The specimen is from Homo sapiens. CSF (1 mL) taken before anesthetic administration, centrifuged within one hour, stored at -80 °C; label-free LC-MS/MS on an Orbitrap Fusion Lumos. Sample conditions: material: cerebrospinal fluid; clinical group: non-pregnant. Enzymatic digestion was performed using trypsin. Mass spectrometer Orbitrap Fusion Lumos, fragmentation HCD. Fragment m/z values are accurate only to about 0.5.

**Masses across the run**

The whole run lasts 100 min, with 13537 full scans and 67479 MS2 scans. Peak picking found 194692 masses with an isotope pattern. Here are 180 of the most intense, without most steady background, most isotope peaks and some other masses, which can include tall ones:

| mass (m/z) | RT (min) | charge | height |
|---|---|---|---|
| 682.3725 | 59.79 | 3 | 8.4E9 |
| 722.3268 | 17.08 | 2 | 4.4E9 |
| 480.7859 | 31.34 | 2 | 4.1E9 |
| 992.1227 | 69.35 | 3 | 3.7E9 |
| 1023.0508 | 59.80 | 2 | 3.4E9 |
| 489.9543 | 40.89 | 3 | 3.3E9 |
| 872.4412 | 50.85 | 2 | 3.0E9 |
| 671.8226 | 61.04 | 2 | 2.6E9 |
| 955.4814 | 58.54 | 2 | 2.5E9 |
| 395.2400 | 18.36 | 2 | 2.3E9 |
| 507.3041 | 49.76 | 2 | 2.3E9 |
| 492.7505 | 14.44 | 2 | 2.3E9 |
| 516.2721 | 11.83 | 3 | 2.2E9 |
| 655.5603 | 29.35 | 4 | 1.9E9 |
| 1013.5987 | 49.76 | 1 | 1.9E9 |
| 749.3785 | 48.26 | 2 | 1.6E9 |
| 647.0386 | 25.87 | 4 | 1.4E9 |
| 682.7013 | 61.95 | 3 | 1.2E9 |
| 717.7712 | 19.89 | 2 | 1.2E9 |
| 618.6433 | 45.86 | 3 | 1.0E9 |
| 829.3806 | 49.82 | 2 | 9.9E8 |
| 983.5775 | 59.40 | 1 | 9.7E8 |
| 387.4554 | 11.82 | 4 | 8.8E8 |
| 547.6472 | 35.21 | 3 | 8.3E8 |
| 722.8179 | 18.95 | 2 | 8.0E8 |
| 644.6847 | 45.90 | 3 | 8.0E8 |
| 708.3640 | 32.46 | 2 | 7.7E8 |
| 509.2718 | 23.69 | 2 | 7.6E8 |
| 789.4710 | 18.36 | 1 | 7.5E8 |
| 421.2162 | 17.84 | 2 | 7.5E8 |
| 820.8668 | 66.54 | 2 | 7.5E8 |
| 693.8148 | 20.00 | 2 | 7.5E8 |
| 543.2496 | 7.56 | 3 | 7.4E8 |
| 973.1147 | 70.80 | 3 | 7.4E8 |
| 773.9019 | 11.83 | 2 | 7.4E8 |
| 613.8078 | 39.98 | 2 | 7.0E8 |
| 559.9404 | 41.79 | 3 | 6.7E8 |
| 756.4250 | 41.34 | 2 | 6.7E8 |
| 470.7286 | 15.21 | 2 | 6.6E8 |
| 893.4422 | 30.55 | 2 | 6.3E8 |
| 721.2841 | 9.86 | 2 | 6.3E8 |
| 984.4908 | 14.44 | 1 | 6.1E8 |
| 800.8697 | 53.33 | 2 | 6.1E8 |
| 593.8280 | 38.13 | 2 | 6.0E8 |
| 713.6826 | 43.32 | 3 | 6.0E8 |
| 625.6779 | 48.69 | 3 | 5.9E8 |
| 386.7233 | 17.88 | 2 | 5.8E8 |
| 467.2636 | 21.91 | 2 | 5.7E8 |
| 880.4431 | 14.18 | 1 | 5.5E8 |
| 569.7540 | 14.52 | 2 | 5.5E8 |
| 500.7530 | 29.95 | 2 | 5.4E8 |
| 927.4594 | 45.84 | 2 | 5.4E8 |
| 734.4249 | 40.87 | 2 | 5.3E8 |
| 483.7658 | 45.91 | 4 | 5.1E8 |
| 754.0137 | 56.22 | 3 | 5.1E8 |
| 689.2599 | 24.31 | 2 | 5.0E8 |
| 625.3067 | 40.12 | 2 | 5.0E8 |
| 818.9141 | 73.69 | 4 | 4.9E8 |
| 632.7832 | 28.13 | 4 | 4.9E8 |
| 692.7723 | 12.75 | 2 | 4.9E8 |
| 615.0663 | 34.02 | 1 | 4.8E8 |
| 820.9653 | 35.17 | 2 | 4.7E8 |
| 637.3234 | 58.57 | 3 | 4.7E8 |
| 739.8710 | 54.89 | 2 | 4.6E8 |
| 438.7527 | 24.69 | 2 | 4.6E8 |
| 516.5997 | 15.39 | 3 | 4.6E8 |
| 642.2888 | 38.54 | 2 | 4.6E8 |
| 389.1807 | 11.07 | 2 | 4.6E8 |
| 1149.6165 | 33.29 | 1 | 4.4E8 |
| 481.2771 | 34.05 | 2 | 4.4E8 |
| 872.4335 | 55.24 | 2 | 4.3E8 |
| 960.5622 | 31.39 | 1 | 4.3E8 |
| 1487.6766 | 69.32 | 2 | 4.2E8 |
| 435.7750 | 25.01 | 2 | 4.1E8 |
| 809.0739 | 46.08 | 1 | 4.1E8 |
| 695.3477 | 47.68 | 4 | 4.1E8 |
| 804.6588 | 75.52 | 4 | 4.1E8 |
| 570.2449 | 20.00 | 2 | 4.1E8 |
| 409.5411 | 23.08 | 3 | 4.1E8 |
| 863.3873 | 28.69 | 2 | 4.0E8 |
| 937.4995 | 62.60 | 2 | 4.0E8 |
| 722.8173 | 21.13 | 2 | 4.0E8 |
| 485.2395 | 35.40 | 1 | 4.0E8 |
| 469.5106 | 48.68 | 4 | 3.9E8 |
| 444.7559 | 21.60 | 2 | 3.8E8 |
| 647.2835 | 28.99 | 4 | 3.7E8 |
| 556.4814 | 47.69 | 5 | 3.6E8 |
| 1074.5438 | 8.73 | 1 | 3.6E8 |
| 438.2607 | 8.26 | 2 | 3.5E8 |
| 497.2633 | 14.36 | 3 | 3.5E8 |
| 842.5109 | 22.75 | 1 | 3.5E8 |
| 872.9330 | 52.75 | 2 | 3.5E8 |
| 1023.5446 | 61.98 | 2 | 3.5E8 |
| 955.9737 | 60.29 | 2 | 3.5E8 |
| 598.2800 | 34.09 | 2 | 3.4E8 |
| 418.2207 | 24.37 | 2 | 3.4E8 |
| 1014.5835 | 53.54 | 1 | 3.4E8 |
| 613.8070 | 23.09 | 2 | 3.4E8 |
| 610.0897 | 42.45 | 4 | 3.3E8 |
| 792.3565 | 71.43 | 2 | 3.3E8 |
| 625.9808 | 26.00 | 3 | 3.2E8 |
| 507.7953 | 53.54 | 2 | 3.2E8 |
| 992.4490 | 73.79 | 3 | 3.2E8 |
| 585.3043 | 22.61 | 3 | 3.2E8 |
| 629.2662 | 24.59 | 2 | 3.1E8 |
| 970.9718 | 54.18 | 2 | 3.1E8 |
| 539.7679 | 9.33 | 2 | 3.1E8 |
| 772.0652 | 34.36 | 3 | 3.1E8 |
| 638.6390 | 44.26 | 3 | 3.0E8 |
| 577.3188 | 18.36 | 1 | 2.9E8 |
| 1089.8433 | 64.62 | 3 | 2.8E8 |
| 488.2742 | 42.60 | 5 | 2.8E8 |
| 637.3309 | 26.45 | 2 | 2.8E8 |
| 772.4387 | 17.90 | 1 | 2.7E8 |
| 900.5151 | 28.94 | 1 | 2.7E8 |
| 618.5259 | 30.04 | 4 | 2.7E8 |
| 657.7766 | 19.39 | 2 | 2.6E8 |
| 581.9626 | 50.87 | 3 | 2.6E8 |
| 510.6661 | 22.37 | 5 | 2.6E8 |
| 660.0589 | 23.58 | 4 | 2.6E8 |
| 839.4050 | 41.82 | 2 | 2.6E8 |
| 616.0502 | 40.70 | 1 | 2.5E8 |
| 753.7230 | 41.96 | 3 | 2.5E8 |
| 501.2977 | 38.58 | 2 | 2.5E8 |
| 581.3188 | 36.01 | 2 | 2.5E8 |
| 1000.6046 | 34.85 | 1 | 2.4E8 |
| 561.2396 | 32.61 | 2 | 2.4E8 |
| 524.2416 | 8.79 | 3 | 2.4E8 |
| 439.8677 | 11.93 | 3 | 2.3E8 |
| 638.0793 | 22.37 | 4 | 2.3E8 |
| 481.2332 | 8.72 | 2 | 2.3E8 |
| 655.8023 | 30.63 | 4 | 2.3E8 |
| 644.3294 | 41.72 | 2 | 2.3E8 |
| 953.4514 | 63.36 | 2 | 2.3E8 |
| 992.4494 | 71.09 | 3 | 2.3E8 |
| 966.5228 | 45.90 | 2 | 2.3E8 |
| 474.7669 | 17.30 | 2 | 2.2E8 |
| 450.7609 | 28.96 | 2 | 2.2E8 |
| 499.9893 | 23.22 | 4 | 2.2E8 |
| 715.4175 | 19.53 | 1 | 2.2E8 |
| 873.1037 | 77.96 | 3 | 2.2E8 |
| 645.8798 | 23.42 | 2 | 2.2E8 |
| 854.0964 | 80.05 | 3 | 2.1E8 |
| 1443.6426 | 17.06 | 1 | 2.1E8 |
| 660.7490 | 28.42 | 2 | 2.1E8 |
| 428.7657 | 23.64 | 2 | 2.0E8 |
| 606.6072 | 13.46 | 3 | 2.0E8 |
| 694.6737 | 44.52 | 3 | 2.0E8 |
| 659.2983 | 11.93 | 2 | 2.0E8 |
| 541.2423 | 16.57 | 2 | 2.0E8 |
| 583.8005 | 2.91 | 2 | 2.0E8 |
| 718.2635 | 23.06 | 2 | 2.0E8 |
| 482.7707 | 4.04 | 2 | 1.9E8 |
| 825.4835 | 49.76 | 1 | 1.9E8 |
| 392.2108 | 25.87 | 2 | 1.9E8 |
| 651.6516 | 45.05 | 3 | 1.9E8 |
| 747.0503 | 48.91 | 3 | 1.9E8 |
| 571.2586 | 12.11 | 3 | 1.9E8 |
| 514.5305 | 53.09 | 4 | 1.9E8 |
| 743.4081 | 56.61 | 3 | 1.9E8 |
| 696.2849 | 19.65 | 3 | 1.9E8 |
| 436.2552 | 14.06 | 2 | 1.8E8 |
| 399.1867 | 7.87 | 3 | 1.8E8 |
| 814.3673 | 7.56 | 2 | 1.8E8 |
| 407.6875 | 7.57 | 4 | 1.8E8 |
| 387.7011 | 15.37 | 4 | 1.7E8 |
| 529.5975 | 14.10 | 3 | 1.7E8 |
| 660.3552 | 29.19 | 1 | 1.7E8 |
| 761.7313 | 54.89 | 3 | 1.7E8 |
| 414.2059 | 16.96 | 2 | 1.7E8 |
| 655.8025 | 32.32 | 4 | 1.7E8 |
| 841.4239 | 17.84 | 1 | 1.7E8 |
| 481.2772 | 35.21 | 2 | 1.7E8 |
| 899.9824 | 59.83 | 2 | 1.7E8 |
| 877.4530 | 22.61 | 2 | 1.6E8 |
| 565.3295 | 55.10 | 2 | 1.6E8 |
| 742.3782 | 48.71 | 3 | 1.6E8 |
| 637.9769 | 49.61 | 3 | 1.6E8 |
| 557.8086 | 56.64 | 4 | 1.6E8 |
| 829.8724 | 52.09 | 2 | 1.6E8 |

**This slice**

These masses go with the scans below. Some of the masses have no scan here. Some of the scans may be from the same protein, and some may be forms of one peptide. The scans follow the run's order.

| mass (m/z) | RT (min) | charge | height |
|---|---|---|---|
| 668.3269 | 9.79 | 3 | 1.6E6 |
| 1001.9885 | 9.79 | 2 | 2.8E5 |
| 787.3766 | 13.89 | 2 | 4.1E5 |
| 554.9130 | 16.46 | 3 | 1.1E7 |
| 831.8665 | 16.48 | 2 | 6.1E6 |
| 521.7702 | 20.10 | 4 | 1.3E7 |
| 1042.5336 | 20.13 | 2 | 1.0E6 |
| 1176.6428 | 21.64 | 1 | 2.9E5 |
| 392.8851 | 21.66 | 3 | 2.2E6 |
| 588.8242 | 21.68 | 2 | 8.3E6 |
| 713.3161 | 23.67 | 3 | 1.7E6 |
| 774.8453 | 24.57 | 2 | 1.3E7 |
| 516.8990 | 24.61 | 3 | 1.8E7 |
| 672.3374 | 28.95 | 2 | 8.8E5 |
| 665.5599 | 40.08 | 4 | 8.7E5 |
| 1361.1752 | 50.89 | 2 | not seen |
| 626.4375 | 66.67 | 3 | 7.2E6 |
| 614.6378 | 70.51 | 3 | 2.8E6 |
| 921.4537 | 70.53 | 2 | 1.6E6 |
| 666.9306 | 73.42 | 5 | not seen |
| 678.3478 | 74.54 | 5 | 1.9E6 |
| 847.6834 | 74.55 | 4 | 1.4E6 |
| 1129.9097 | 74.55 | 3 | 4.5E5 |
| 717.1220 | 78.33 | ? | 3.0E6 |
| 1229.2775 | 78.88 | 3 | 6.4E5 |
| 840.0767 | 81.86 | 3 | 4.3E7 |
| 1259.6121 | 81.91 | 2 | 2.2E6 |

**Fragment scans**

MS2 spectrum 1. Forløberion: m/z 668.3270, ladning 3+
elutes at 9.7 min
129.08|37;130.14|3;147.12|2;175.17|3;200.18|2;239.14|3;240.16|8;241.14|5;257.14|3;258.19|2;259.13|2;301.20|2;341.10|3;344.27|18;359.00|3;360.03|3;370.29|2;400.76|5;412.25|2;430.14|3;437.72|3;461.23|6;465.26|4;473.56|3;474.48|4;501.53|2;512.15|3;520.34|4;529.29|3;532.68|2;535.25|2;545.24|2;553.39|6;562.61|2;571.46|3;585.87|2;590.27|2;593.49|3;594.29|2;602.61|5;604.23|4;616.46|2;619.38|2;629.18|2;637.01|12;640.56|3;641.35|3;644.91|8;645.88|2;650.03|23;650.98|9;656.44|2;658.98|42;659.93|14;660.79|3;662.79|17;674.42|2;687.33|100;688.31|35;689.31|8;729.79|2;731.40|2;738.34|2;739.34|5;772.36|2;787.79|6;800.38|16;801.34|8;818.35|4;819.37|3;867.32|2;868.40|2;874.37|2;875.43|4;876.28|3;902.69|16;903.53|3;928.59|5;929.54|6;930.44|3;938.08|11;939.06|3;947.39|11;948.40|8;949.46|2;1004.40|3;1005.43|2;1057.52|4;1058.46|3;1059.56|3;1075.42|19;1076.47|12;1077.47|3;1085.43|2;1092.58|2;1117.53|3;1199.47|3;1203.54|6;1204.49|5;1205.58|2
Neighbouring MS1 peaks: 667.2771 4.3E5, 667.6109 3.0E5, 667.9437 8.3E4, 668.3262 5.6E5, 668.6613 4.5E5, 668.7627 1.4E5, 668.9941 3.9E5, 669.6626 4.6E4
Annotation:
175.17  y1
200.18  b2
301.20  b3
344.27  y6 2+
430.14  b4
461.23  y4
545.24  b5
590.27  y5
637.01  y11 2+
650.03  b12-H2O 2+
658.98  b12 2+
674.42  b6
687.33  y6
688.31  y6 13C
731.40  b7
800.38  y7
818.35  b8
902.69  y16 2+
928.59  y8
938.08  y17 2+
947.39  b9
1075.42  b10
1076.47  b10 13C
1203.54  b11
1204.49  b11 13C
Top candidate: KATEDEGSEQKIPEATNR (very strong)

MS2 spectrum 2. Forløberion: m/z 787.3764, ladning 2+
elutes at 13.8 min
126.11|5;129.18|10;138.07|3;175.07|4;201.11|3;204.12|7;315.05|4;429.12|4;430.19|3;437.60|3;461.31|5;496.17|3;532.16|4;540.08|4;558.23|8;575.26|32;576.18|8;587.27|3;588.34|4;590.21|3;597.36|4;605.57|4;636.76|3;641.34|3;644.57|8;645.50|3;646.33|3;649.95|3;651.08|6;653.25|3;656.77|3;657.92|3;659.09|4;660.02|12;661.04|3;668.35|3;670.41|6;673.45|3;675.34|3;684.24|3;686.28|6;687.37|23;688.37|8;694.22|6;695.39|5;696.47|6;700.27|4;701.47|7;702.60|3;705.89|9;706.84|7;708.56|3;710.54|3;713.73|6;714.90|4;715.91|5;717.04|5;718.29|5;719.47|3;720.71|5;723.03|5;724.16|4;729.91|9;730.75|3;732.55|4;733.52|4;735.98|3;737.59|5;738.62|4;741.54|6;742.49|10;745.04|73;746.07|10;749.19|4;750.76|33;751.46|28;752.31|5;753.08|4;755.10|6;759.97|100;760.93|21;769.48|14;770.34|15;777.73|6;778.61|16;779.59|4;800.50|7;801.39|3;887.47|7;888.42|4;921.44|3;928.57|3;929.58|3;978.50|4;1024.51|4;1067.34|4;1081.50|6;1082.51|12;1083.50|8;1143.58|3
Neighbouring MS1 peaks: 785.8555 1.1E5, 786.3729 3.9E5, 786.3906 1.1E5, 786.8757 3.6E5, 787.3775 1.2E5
Relative to scan 1, this peptide measures about 429.22 Da lighter. Shared peaks include scan 1's y1, y4, y5, y6, y7 and y8. Shifted by that mass: scan 1's b10 to 646.33 (b6 here).
Annotation:
175.07  y1
461.31  y4
590.21  y5
646.33  b6
687.37  y6
688.37  y6 13C
729.91  y13 2+
778.61  p-H2O 2+
800.50  y7
801.39  y7 13C
887.47  b8
888.42  b8 13C
928.57  y8
Top candidate: DEGSEQKIPEATNR (moderate)

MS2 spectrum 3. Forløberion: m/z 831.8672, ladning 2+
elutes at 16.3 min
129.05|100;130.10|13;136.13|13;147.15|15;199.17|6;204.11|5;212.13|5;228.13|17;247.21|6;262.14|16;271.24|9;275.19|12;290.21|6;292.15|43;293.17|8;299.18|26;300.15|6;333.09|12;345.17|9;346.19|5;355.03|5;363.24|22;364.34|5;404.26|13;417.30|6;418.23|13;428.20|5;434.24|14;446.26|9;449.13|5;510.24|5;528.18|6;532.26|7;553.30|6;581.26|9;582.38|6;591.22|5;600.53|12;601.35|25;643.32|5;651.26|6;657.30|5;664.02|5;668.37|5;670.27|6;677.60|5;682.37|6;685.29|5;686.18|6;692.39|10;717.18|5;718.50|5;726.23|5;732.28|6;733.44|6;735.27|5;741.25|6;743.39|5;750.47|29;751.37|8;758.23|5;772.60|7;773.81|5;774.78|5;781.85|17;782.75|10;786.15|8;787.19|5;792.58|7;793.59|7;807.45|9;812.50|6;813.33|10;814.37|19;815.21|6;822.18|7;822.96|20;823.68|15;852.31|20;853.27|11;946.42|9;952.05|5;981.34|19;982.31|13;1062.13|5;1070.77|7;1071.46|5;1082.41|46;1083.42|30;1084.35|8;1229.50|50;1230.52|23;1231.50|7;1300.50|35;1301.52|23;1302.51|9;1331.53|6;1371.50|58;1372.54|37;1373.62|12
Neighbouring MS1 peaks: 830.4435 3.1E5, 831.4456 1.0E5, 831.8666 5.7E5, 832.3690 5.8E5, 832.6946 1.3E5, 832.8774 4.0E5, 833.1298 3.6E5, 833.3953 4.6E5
Annotation:
129.05  y1-H2O
147.15  y1
262.14  y2
275.19  b2-NH3
292.15  b2
333.09  y3
345.17  b3-H2O
363.24  b3
364.34  b3 13C
404.26  y4
417.30  b4-NH3
434.24  b4
532.26  y5
553.30  a5
581.26  b5
682.37  b6
692.39  y6
750.47  y13 2+
822.96  p-H2O 2+
852.31  y7
853.27  y7 13C
981.34  y8
982.31  y8 13C
1082.41  y9
1083.42  y9 13C
1229.50  y10
1230.52  y10 13C
1300.50  y11
1301.52  y11 13C
1371.50  y12
1372.54  y12 13C
Top candidate: YKAAFTEC(cam)C(cam)QAADK (very strong)

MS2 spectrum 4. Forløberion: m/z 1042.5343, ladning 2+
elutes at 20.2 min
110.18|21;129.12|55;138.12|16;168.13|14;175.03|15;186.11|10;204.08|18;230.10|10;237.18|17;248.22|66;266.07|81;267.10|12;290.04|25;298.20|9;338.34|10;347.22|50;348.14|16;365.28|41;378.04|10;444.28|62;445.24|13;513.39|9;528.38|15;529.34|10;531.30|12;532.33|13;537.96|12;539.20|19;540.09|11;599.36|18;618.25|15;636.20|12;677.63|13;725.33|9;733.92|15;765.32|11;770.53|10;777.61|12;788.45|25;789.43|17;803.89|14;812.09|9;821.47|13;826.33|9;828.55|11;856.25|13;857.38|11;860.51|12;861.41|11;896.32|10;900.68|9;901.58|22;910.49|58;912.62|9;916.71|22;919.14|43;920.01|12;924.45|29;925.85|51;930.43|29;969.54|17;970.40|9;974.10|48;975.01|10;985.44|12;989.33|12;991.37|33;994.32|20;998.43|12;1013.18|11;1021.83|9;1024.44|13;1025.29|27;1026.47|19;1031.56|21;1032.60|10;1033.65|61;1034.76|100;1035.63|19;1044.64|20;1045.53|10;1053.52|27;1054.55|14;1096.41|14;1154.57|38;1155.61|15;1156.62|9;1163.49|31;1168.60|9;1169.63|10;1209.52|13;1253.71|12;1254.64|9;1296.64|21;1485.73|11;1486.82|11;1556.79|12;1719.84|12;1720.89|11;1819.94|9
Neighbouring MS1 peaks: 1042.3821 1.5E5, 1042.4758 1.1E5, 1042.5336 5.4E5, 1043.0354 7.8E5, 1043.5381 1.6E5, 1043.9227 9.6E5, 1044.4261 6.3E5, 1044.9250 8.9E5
Annotation:
129.12  y1-H2O
248.22  y2
266.07  b2
347.22  y3
365.28  b3
444.28  y4
445.24  y4 13C
528.38  b4
531.30  y5
599.36  b5
618.25  y6
788.45  y8
860.51  y16 2+ or b16-H2O 2+
919.14  b17 2+
930.43  b8
974.10  y18 2+
1031.56  b9
1032.60  b9 13C
1033.65  p-H2O 2+
1053.52  y10
1054.55  y10 13C
1154.57  y11
1155.61  y11 13C
1168.60  b10
1253.71  y12
1254.64  y12 13C
1296.64  b11
1485.73  y14
1486.82  y14 13C
1556.79  y15
1719.84  y16
1720.89  y16 13C
1819.94  b17-NH3
Top candidate: HKVYACEVTHQGLSSPVTK (very strong)

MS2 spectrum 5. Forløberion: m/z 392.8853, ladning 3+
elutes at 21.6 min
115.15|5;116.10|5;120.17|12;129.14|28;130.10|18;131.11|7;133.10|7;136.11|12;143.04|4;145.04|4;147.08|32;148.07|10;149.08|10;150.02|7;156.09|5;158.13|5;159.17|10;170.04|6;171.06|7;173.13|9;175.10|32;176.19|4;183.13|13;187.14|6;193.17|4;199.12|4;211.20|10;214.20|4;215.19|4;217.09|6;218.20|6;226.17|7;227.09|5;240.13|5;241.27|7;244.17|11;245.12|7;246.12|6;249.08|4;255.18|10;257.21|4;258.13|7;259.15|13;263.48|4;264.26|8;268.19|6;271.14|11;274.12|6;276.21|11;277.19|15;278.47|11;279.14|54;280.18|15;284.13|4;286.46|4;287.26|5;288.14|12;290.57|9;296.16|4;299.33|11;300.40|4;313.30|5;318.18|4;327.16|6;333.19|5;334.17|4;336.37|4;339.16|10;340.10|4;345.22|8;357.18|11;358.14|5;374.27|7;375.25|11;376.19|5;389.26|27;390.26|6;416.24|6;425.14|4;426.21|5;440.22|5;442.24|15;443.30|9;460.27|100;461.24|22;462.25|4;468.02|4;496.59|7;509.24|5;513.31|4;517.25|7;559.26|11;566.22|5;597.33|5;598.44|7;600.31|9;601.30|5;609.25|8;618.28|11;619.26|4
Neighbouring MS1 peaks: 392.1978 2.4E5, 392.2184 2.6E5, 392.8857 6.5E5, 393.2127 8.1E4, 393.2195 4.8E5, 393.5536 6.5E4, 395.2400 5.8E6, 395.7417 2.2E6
Annotation:
175.10  y1
244.17  b2
259.15  b4 2+
271.14  y2-NH3 or y5-H2O 2+
288.14  y2
339.16  b3-H2O
357.18  b3
389.26  y3
390.26  y3 13C
442.24  y4-H2O
460.27  y4
461.24  y4 13C
517.25  b4
559.26  y5
600.31  b5-H2O
618.28  b5
619.26  b5 13C
Top candidate: DKLC(cam)TVATLR (very strong)

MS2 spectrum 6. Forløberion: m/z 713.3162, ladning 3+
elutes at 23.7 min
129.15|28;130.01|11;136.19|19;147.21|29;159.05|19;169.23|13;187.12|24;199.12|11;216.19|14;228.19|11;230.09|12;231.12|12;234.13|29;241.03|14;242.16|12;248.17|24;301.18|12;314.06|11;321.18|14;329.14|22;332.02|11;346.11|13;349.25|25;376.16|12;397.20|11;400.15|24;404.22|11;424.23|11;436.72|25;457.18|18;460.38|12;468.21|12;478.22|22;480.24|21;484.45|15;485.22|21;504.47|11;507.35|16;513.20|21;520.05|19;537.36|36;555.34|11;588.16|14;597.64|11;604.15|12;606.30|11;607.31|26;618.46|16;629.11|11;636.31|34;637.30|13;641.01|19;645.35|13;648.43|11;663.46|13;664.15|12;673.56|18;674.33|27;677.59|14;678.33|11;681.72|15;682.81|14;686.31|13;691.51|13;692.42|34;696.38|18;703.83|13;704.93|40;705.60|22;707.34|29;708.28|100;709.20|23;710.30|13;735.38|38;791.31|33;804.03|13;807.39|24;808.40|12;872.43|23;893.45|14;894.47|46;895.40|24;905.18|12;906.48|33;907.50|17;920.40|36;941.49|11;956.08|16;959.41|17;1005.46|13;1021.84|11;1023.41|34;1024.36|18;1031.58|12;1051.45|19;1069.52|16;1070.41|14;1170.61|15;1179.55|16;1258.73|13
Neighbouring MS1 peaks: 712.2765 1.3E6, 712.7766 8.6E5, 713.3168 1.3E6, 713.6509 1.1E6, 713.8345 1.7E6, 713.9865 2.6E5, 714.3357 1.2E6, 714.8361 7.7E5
Annotation:
129.15  y1-H2O
147.21  y1
187.12  a2
216.19  y2-H2O
234.13  y2
301.18  a3
329.14  b3
349.25  y3
400.15  b4
478.22  y4
513.20  b5
607.31  y5
677.59  y12 2+
708.28  y6
709.20  y6 13C
807.39  y7
808.40  y7 13C
872.43  a9
894.47  y8
1005.46  y9-H2O
1023.41  y9
1024.36  y9 13C
Top candidate: VDNALQSGN(deam)SQESVTEQ(deam)DSK (weak); else VDNALQSGNSQ(deam)ESVTEQ(deam)DSK (weak); else VDNALQ(deam)SGNSQESVTEQ(deam)DSK (very weak)
The doubt is over which residue is modified.

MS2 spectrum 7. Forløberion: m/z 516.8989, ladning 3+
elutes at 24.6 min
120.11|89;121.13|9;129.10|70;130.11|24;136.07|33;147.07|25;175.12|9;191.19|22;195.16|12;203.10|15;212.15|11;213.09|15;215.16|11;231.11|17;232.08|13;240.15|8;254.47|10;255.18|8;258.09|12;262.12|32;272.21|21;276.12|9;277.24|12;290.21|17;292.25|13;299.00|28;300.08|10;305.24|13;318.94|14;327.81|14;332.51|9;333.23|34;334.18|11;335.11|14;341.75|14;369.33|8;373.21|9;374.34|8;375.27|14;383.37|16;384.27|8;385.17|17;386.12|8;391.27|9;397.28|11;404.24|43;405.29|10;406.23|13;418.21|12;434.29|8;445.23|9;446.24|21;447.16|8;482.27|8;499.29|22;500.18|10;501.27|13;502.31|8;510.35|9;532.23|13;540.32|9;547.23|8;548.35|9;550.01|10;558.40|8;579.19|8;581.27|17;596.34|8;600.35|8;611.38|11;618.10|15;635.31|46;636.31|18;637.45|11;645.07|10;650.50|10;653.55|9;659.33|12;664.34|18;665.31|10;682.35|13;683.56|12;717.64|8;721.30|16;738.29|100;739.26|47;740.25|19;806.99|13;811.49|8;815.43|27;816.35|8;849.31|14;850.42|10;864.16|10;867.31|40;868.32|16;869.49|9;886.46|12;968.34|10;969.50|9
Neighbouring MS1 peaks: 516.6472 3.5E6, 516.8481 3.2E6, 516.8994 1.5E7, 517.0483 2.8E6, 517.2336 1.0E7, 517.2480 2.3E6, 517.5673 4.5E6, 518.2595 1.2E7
Against scan 3, this peptide measures about 114.04 Da lighter. Shared peaks include that scan's b2, b5, b6, y1, y2, y3, y4 and y5. Moved by the same mass: scan 3's y7 to 738.29, y8 to 867.31, y9 to 968.34.
Annotation:
120.11  immonium F
129.10  y1-H2O
136.07  immonium Y
147.07  y1
262.12  y2
292.25  b2
333.23  y3
341.75  b6 2+
404.24  y4
405.29  y4 13C
406.23  b7 2+ or a4
532.23  y5
558.40  y10 2+
581.27  b5
635.31  y6
636.31  y6 13C
664.34  b6-H2O
682.35  b6
738.29  y7
739.26  y7 13C
811.49  b7
867.31  y8
868.32  y8 13C
968.34  y9
Top candidate: YKAAFTECCQAADK (very strong)

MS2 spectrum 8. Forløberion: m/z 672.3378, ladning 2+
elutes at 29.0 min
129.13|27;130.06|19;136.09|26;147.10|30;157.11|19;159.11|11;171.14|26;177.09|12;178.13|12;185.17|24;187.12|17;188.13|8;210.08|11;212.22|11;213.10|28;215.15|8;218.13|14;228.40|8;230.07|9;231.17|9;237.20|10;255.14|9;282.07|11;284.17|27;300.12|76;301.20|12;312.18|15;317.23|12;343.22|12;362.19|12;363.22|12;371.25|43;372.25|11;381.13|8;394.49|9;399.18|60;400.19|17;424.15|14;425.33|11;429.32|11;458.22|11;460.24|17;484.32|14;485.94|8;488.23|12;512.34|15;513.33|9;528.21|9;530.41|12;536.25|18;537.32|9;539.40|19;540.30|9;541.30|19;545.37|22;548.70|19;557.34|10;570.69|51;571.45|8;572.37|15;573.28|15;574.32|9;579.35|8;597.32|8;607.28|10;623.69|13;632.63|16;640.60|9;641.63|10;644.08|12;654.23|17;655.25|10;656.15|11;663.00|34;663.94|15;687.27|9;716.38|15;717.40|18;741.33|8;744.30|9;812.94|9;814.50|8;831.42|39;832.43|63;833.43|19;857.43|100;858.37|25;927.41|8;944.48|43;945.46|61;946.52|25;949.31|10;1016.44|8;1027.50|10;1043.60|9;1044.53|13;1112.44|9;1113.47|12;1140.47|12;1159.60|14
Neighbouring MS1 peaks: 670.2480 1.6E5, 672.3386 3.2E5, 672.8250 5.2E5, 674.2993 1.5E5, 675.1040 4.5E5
Annotation:
129.13  y2-H2O
136.09  immonium Y
147.10  y2
159.11  a2
187.12  b2
343.22  y4 or b3
400.19  y5 or b4
545.37  b5-H2O
644.08  y13 2+
663.00  p-H2O 2+
717.40  b7
831.42  b8
927.41  b9-NH3 or y10-NH3
944.48  y10
Top candidate: GERGYPGNIGPVGA (very strong)

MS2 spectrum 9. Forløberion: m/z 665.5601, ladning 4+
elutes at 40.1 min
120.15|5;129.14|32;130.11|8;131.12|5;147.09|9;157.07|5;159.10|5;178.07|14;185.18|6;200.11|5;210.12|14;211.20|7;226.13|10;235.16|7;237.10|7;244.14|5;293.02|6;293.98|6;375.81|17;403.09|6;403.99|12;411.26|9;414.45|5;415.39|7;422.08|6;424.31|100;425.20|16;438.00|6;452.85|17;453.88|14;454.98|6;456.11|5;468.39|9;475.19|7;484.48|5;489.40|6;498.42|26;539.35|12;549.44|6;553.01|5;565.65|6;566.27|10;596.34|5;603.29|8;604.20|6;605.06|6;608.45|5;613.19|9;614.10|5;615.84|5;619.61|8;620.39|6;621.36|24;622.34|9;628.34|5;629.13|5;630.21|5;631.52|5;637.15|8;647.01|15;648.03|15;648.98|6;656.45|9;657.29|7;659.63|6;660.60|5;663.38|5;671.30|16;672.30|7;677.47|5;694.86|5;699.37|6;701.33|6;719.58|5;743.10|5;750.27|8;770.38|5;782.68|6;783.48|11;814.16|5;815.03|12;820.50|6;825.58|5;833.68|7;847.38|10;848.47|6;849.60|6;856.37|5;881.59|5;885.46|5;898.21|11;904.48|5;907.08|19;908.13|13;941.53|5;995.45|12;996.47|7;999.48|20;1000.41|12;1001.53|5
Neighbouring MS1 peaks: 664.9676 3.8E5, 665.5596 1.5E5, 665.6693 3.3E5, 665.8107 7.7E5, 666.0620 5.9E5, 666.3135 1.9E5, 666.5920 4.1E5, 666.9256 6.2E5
Annotation:
129.14  y1-H2O
147.09  y1
185.18  b2
375.81  y6 2+
424.31  y7 2+
613.19  y5
750.27  y6
815.03  b22 3+
847.38  y7
848.47  y7 13C
907.08  b17 2+
Top candidate: LAKTYETTLEKCCAAADPHECYAK (very strong)

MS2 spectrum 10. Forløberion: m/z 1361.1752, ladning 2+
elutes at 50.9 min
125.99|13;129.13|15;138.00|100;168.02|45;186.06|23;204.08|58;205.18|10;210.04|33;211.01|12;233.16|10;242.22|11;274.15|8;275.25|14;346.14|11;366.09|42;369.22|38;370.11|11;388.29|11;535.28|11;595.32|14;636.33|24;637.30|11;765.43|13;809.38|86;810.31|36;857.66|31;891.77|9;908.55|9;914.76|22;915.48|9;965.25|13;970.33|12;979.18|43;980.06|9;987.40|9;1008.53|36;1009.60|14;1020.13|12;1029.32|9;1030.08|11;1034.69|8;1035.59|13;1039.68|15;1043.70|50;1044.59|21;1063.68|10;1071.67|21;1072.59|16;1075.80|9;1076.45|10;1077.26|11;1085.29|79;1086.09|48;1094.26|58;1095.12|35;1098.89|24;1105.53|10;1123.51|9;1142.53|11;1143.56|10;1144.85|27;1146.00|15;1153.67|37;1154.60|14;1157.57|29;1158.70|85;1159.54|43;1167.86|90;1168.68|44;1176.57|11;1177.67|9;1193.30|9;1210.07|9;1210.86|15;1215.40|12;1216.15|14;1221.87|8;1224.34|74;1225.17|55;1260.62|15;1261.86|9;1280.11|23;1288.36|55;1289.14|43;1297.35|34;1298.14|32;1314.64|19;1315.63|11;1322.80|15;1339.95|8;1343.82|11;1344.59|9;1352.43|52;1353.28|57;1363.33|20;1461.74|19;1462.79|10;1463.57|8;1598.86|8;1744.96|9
Annotation:
129.13  y1-H2O
275.25  y2
369.22  b3
370.11  b3 13C
388.29  y3
535.28  y4
595.32  b5
636.33  y5
637.30  y5 13C
765.43  y6
809.38  b7
810.31  b7 13C
857.66  b15 2+
908.55  b8
979.18  b17 2+
1008.53  y8
1009.60  y8 13C
1034.69  b18-H2O 2+
1039.68  b9
1043.70  b18 2+
1094.26  b19 2+
1105.53  y9-H2O
1123.51  y9
1142.53  b10
1224.34  b21 2+
1260.62  y10
1288.36  b22 2+
1314.64  b12
1315.63  b12 13C
1352.43  p-H2O 2+
1461.74  b13
1462.79  b13 13C
1598.86  b14
Top candidate: LVRPEVDVMCTAFHDNEETFLKK (very strong)

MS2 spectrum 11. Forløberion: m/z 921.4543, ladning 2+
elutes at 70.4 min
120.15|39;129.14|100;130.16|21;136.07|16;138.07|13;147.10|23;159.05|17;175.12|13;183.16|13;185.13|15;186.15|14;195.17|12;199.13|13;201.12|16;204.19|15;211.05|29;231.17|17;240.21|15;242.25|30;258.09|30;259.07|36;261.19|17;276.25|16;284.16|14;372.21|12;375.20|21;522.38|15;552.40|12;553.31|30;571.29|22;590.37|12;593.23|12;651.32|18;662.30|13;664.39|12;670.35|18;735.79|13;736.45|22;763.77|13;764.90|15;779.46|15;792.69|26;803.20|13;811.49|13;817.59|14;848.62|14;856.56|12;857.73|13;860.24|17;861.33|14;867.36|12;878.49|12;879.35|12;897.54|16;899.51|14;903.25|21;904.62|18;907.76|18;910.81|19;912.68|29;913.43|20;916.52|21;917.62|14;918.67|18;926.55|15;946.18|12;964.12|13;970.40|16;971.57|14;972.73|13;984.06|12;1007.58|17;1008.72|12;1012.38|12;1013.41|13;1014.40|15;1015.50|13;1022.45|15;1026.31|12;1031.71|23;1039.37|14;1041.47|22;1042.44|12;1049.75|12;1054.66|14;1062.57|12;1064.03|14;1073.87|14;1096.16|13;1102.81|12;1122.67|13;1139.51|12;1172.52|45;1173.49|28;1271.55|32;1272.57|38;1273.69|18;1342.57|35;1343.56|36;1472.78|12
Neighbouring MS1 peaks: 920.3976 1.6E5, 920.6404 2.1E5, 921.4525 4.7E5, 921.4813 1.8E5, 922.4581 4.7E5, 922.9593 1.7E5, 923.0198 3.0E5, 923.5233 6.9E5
Annotation:
120.15  immonium F
129.14  y1-H2O
147.10  y1
231.17  a2
258.09  y2-H2O
259.07  b2
276.25  y2
372.21  b3
375.20  y3
522.38  y4
553.31  b5-H2O
571.29  b5
593.23  y5
664.39  y6
670.35  b6
811.49  y7
912.68  p-H2O 2+
916.52  b8
917.62  b8 13C
926.55  y8
1013.41  b9-H2O
1014.40  b9-NH3
1041.47  y9
1042.44  y9 13C
1172.52  y10
1173.49  y10 13C
1271.55  y11
1342.57  y12
1343.56  y12 13C
Top candidate: EQ(deam)LKAVMDDFAAFVEK (strong)

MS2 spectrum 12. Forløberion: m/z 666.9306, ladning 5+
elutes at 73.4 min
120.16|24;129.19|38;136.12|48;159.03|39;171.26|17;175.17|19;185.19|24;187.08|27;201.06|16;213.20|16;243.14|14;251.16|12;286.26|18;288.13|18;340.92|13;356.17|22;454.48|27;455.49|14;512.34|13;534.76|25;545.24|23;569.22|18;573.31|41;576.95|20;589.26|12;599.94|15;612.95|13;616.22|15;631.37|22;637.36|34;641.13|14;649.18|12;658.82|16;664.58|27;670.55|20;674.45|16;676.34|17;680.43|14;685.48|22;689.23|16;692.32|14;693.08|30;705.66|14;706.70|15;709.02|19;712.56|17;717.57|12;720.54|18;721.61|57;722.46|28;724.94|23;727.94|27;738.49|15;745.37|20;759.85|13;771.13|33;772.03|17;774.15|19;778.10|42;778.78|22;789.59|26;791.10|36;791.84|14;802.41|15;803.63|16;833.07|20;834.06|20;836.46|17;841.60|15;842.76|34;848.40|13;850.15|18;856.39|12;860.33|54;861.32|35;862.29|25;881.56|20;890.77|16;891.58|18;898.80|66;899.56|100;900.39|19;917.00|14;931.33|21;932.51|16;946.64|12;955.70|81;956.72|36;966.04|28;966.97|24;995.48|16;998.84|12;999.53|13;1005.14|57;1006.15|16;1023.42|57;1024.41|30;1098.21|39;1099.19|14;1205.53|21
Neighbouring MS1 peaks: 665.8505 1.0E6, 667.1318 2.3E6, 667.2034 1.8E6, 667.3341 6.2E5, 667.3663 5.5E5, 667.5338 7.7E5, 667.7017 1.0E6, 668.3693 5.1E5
Annotation:
129.19  a1
136.12  immonium Y
175.17  y1
288.13  b2
512.34  b8 2+
545.24  b4
573.31  y5
616.22  b5
637.36  y16 3+
674.45  y6
745.37  b6
802.41  y7
841.60  y14 2+
860.33  b7
861.32  b7 13C
898.80  y15 2+
931.33  y8
955.70  y16 2+
1005.14  y17 2+
1023.42  b8
1024.41  b8 13C
1098.21  y19 2+
1205.53  b10-H2O
Top candidate: RMPC(cam)AEDYLSVVLN(deam)QLC(cam)VLHEKTPVSDR (weak); else RMPC(cam)AEDYLSVVLNQ(deam)LC(cam)VLHEKTPVSDR (very weak)
The doubt is over which residue is modified.

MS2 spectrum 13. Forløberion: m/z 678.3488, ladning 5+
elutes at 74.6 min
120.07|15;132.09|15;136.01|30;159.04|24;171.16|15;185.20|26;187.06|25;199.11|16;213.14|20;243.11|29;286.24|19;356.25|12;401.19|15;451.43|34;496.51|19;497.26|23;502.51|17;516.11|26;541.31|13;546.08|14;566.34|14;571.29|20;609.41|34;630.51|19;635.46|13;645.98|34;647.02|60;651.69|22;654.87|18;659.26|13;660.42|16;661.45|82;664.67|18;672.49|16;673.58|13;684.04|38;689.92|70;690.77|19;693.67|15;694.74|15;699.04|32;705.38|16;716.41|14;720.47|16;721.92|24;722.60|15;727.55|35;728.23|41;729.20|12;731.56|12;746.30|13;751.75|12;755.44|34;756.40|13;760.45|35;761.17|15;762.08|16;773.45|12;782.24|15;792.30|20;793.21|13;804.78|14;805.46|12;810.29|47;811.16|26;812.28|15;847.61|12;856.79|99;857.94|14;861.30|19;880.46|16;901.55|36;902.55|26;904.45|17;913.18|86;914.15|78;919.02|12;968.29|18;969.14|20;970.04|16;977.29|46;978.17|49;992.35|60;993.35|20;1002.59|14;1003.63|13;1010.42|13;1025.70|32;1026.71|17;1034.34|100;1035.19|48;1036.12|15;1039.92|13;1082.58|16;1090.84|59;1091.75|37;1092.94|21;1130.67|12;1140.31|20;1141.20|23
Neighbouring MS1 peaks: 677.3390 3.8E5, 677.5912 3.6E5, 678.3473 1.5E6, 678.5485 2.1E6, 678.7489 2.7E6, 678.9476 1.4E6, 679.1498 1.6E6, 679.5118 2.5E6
Annotation:
136.01  immonium Y
451.43  y8 2+
609.41  y16 3+
630.51  y11 2+
647.02  b6
689.92  y18 3+
699.04  y12 2+
705.38  y6
727.55  y19 3+
755.44  y13 2+
760.45  y20 3+
792.30  b7-H2O
793.21  b7-H2O 13C
810.29  b7
811.16  b7 13C
856.79  y15 2+
901.55  y8
902.55  y8 13C
913.18  y16 2+
977.29  y17 2+
992.35  b9-H2O
993.35  b9-H2O 13C
1002.59  y9
1010.42  b9
1034.34  y18 2+
1090.84  y19 2+
1130.67  y10
1140.31  y20 2+
Top candidate: MPCAEDYLSVVLNQLCVLHEKTPVSDRVTK (very strong)

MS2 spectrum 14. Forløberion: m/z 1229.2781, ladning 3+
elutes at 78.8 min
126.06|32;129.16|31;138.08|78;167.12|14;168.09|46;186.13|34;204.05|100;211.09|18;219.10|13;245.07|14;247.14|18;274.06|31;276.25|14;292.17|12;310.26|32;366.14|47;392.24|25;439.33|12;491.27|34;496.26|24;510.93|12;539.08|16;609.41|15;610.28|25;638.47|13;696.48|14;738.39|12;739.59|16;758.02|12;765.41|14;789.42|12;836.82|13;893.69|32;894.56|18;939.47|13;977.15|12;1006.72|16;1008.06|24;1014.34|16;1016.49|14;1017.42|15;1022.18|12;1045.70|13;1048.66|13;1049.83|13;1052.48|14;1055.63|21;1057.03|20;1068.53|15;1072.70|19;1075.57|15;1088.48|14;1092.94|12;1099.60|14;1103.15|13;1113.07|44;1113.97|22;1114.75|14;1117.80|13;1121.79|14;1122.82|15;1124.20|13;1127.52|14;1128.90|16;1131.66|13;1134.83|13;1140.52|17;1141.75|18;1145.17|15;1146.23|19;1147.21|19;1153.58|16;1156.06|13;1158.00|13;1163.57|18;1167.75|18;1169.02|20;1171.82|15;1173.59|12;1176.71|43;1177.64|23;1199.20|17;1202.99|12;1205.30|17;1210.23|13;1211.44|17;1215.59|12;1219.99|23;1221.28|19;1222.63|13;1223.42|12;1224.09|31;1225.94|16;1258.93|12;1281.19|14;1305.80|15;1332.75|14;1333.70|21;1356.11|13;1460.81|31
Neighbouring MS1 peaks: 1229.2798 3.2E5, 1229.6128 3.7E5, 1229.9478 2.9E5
Annotation:
129.16  y1-H2O
219.10  a2
247.14  b2
292.17  y2-H2O
310.26  y2
439.33  y3
491.27  b4
496.26  y4
609.41  y5
638.47  b5
738.39  y6
893.69  b15 2+
1014.34  b17 2+ or y8
1075.57  b9
1127.52  y9
1147.21  y28 3+
1176.71  y19 2+
1305.80  y21 2+ or a11
1333.70  b11
Top candidate: VFDEFKPLVEEPQNLIKQNC(cam)ELFEQ(deam)LGEYK via the M+1 peak (moderate); else VFDEFKPLVEEPQNLIKQ(deam)NC(cam)ELFEQ(deam)LGEYK (very weak)

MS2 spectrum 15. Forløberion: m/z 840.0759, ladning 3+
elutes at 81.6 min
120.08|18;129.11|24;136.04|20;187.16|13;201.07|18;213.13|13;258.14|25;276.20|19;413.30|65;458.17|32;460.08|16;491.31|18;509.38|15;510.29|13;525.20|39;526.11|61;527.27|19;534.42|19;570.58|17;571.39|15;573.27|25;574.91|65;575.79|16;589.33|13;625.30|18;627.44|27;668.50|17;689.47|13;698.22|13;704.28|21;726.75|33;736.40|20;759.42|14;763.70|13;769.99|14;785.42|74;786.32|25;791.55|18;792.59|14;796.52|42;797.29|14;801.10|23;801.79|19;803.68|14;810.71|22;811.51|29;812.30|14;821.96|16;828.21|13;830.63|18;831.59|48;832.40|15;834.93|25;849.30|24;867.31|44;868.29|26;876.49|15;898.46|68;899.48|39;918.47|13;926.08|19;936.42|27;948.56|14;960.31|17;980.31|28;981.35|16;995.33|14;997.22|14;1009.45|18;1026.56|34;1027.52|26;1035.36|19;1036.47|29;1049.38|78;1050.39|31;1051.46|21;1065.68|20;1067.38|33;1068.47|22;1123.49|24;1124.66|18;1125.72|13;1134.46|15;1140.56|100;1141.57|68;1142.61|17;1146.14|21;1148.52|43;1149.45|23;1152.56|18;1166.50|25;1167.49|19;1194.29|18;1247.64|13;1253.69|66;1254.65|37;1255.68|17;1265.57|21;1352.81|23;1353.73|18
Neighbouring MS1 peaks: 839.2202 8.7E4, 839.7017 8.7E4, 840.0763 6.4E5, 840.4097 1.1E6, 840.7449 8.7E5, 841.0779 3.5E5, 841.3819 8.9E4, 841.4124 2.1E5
Annotation:
129.11  y1-H2O
136.04  immonium Y
201.07  a2
258.14  y2-H2O
276.20  y2
413.30  y3
460.08  b4
526.11  y4
527.27  y4 13C
574.91  b10-H2O 2+
589.33  b5
625.30  y5
627.44  y10 2+
704.28  b6
726.75  y12 2+
769.99  y13 2+
785.42  y6
786.32  y6 13C
796.52  y20 3+
849.30  b7-H2O
867.31  b7
868.29  b7 13C
898.46  y7
899.48  y7 13C
980.31  b8
981.35  b8 13C
997.22  b17 2+
1026.56  y8
1027.52  y8 13C
1049.38  b9-H2O
1050.39  b9-H2O 13C
1065.68  y18 2+
1067.38  b9
1068.47  b9 13C
1140.56  y9
1141.57  y9 13C
1166.50  b10
1167.49  b10 13C
1194.29  y20 2+
1253.69  y10
1254.65  y10 13C
1265.57  b11
1352.81  y11
1353.73  y11 13C
Top candidate: MPC(cam)AEDYLSVVLNQLC(cam)VLHEK (very strong)

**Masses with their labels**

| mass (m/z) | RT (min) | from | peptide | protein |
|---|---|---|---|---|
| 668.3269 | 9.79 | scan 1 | KATEDEGSEQKIPEATNR | SERPINC1 |
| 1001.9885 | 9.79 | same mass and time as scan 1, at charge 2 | KATEDEGSEQKIPEATNR | SERPINC1 |
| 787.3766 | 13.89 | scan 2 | DEGSEQKIPEATNR (uncertain) | SERPINC1, if the peptide is right |
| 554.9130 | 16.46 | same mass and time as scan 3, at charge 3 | YKAAFTEC(cam)C(cam)QAADK | ALB |
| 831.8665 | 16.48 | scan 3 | YKAAFTEC(cam)C(cam)QAADK | ALB |
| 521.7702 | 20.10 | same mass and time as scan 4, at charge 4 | HKVYACEVTHQGLSSPVTK | Immunoglobulin kappa light chain (P0DOX7) (or a close relative) |
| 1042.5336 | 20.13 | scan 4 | HKVYACEVTHQGLSSPVTK | Immunoglobulin kappa light chain (P0DOX7) (or a close relative) |
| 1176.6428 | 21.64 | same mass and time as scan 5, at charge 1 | DKLC(cam)TVATLR | ALB |
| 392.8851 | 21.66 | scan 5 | DKLC(cam)TVATLR | ALB |
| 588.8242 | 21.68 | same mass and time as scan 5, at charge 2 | DKLC(cam)TVATLR | ALB |
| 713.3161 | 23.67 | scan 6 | VDNALQSGN(deam)SQESVTEQ(deam)DSK (site uncertain) | Immunoglobulin kappa light chain (P0DOX7) (or a close relative) |
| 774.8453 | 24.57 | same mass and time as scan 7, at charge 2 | YKAAFTECCQAADK | ALB |
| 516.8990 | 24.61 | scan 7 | YKAAFTECCQAADK | ALB |
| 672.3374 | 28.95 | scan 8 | GERGYPGNIGPVGA | COL1A2 |
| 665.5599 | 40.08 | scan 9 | LAKTYETTLEKCCAAADPHECYAK | ALB |
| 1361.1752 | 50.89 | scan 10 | LVRPEVDVMCTAFHDNEETFLKK | ALB |
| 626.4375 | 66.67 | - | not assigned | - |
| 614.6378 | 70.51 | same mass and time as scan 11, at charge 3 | EQ(deam)LKAVMDDFAAFVEK | ALB |
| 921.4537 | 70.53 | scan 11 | EQ(deam)LKAVMDDFAAFVEK | ALB |
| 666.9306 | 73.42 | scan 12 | RMPC(cam)AEDYLSVVLN(deam)QLC(cam)VLHEKTPVSDR (site uncertain) | ALB |
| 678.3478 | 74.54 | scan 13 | MPCAEDYLSVVLNQLCVLHEKTPVSDRVTK | ALB |
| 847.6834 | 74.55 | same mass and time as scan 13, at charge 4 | MPCAEDYLSVVLNQLCVLHEKTPVSDRVTK | ALB |
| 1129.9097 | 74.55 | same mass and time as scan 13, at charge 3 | MPCAEDYLSVVLNQLCVLHEKTPVSDRVTK | ALB |
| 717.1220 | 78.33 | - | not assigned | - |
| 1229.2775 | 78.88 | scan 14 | VFDEFKPLVEEPQNLIKQNC(cam)ELFEQ(deam)LGEYK via the M+1 peak (modification uncertain) | ALB |
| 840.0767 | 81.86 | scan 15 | MPC(cam)AEDYLSVVLNQLC(cam)VLHEK | ALB |
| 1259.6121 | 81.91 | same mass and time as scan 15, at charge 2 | MPC(cam)AEDYLSVVLNQLC(cam)VLHEK | ALB |

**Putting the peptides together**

- Scans 3, 5, 7, 9, 10, 11, 12, 13, 14 and 15: 9 peptides of Albumin (ALB, P02768). These scans cover residues 96-105, 139-161, 185-198, 373-426, 469-499 and 566-581 of its 609 residues.
- Scans 4 and 6: 2 peptides of Immunoglobulin kappa light chain (P0DOX7). These scans cover residues 150-169 and 189-207 of its 214 residues. Each could also come from a close relative.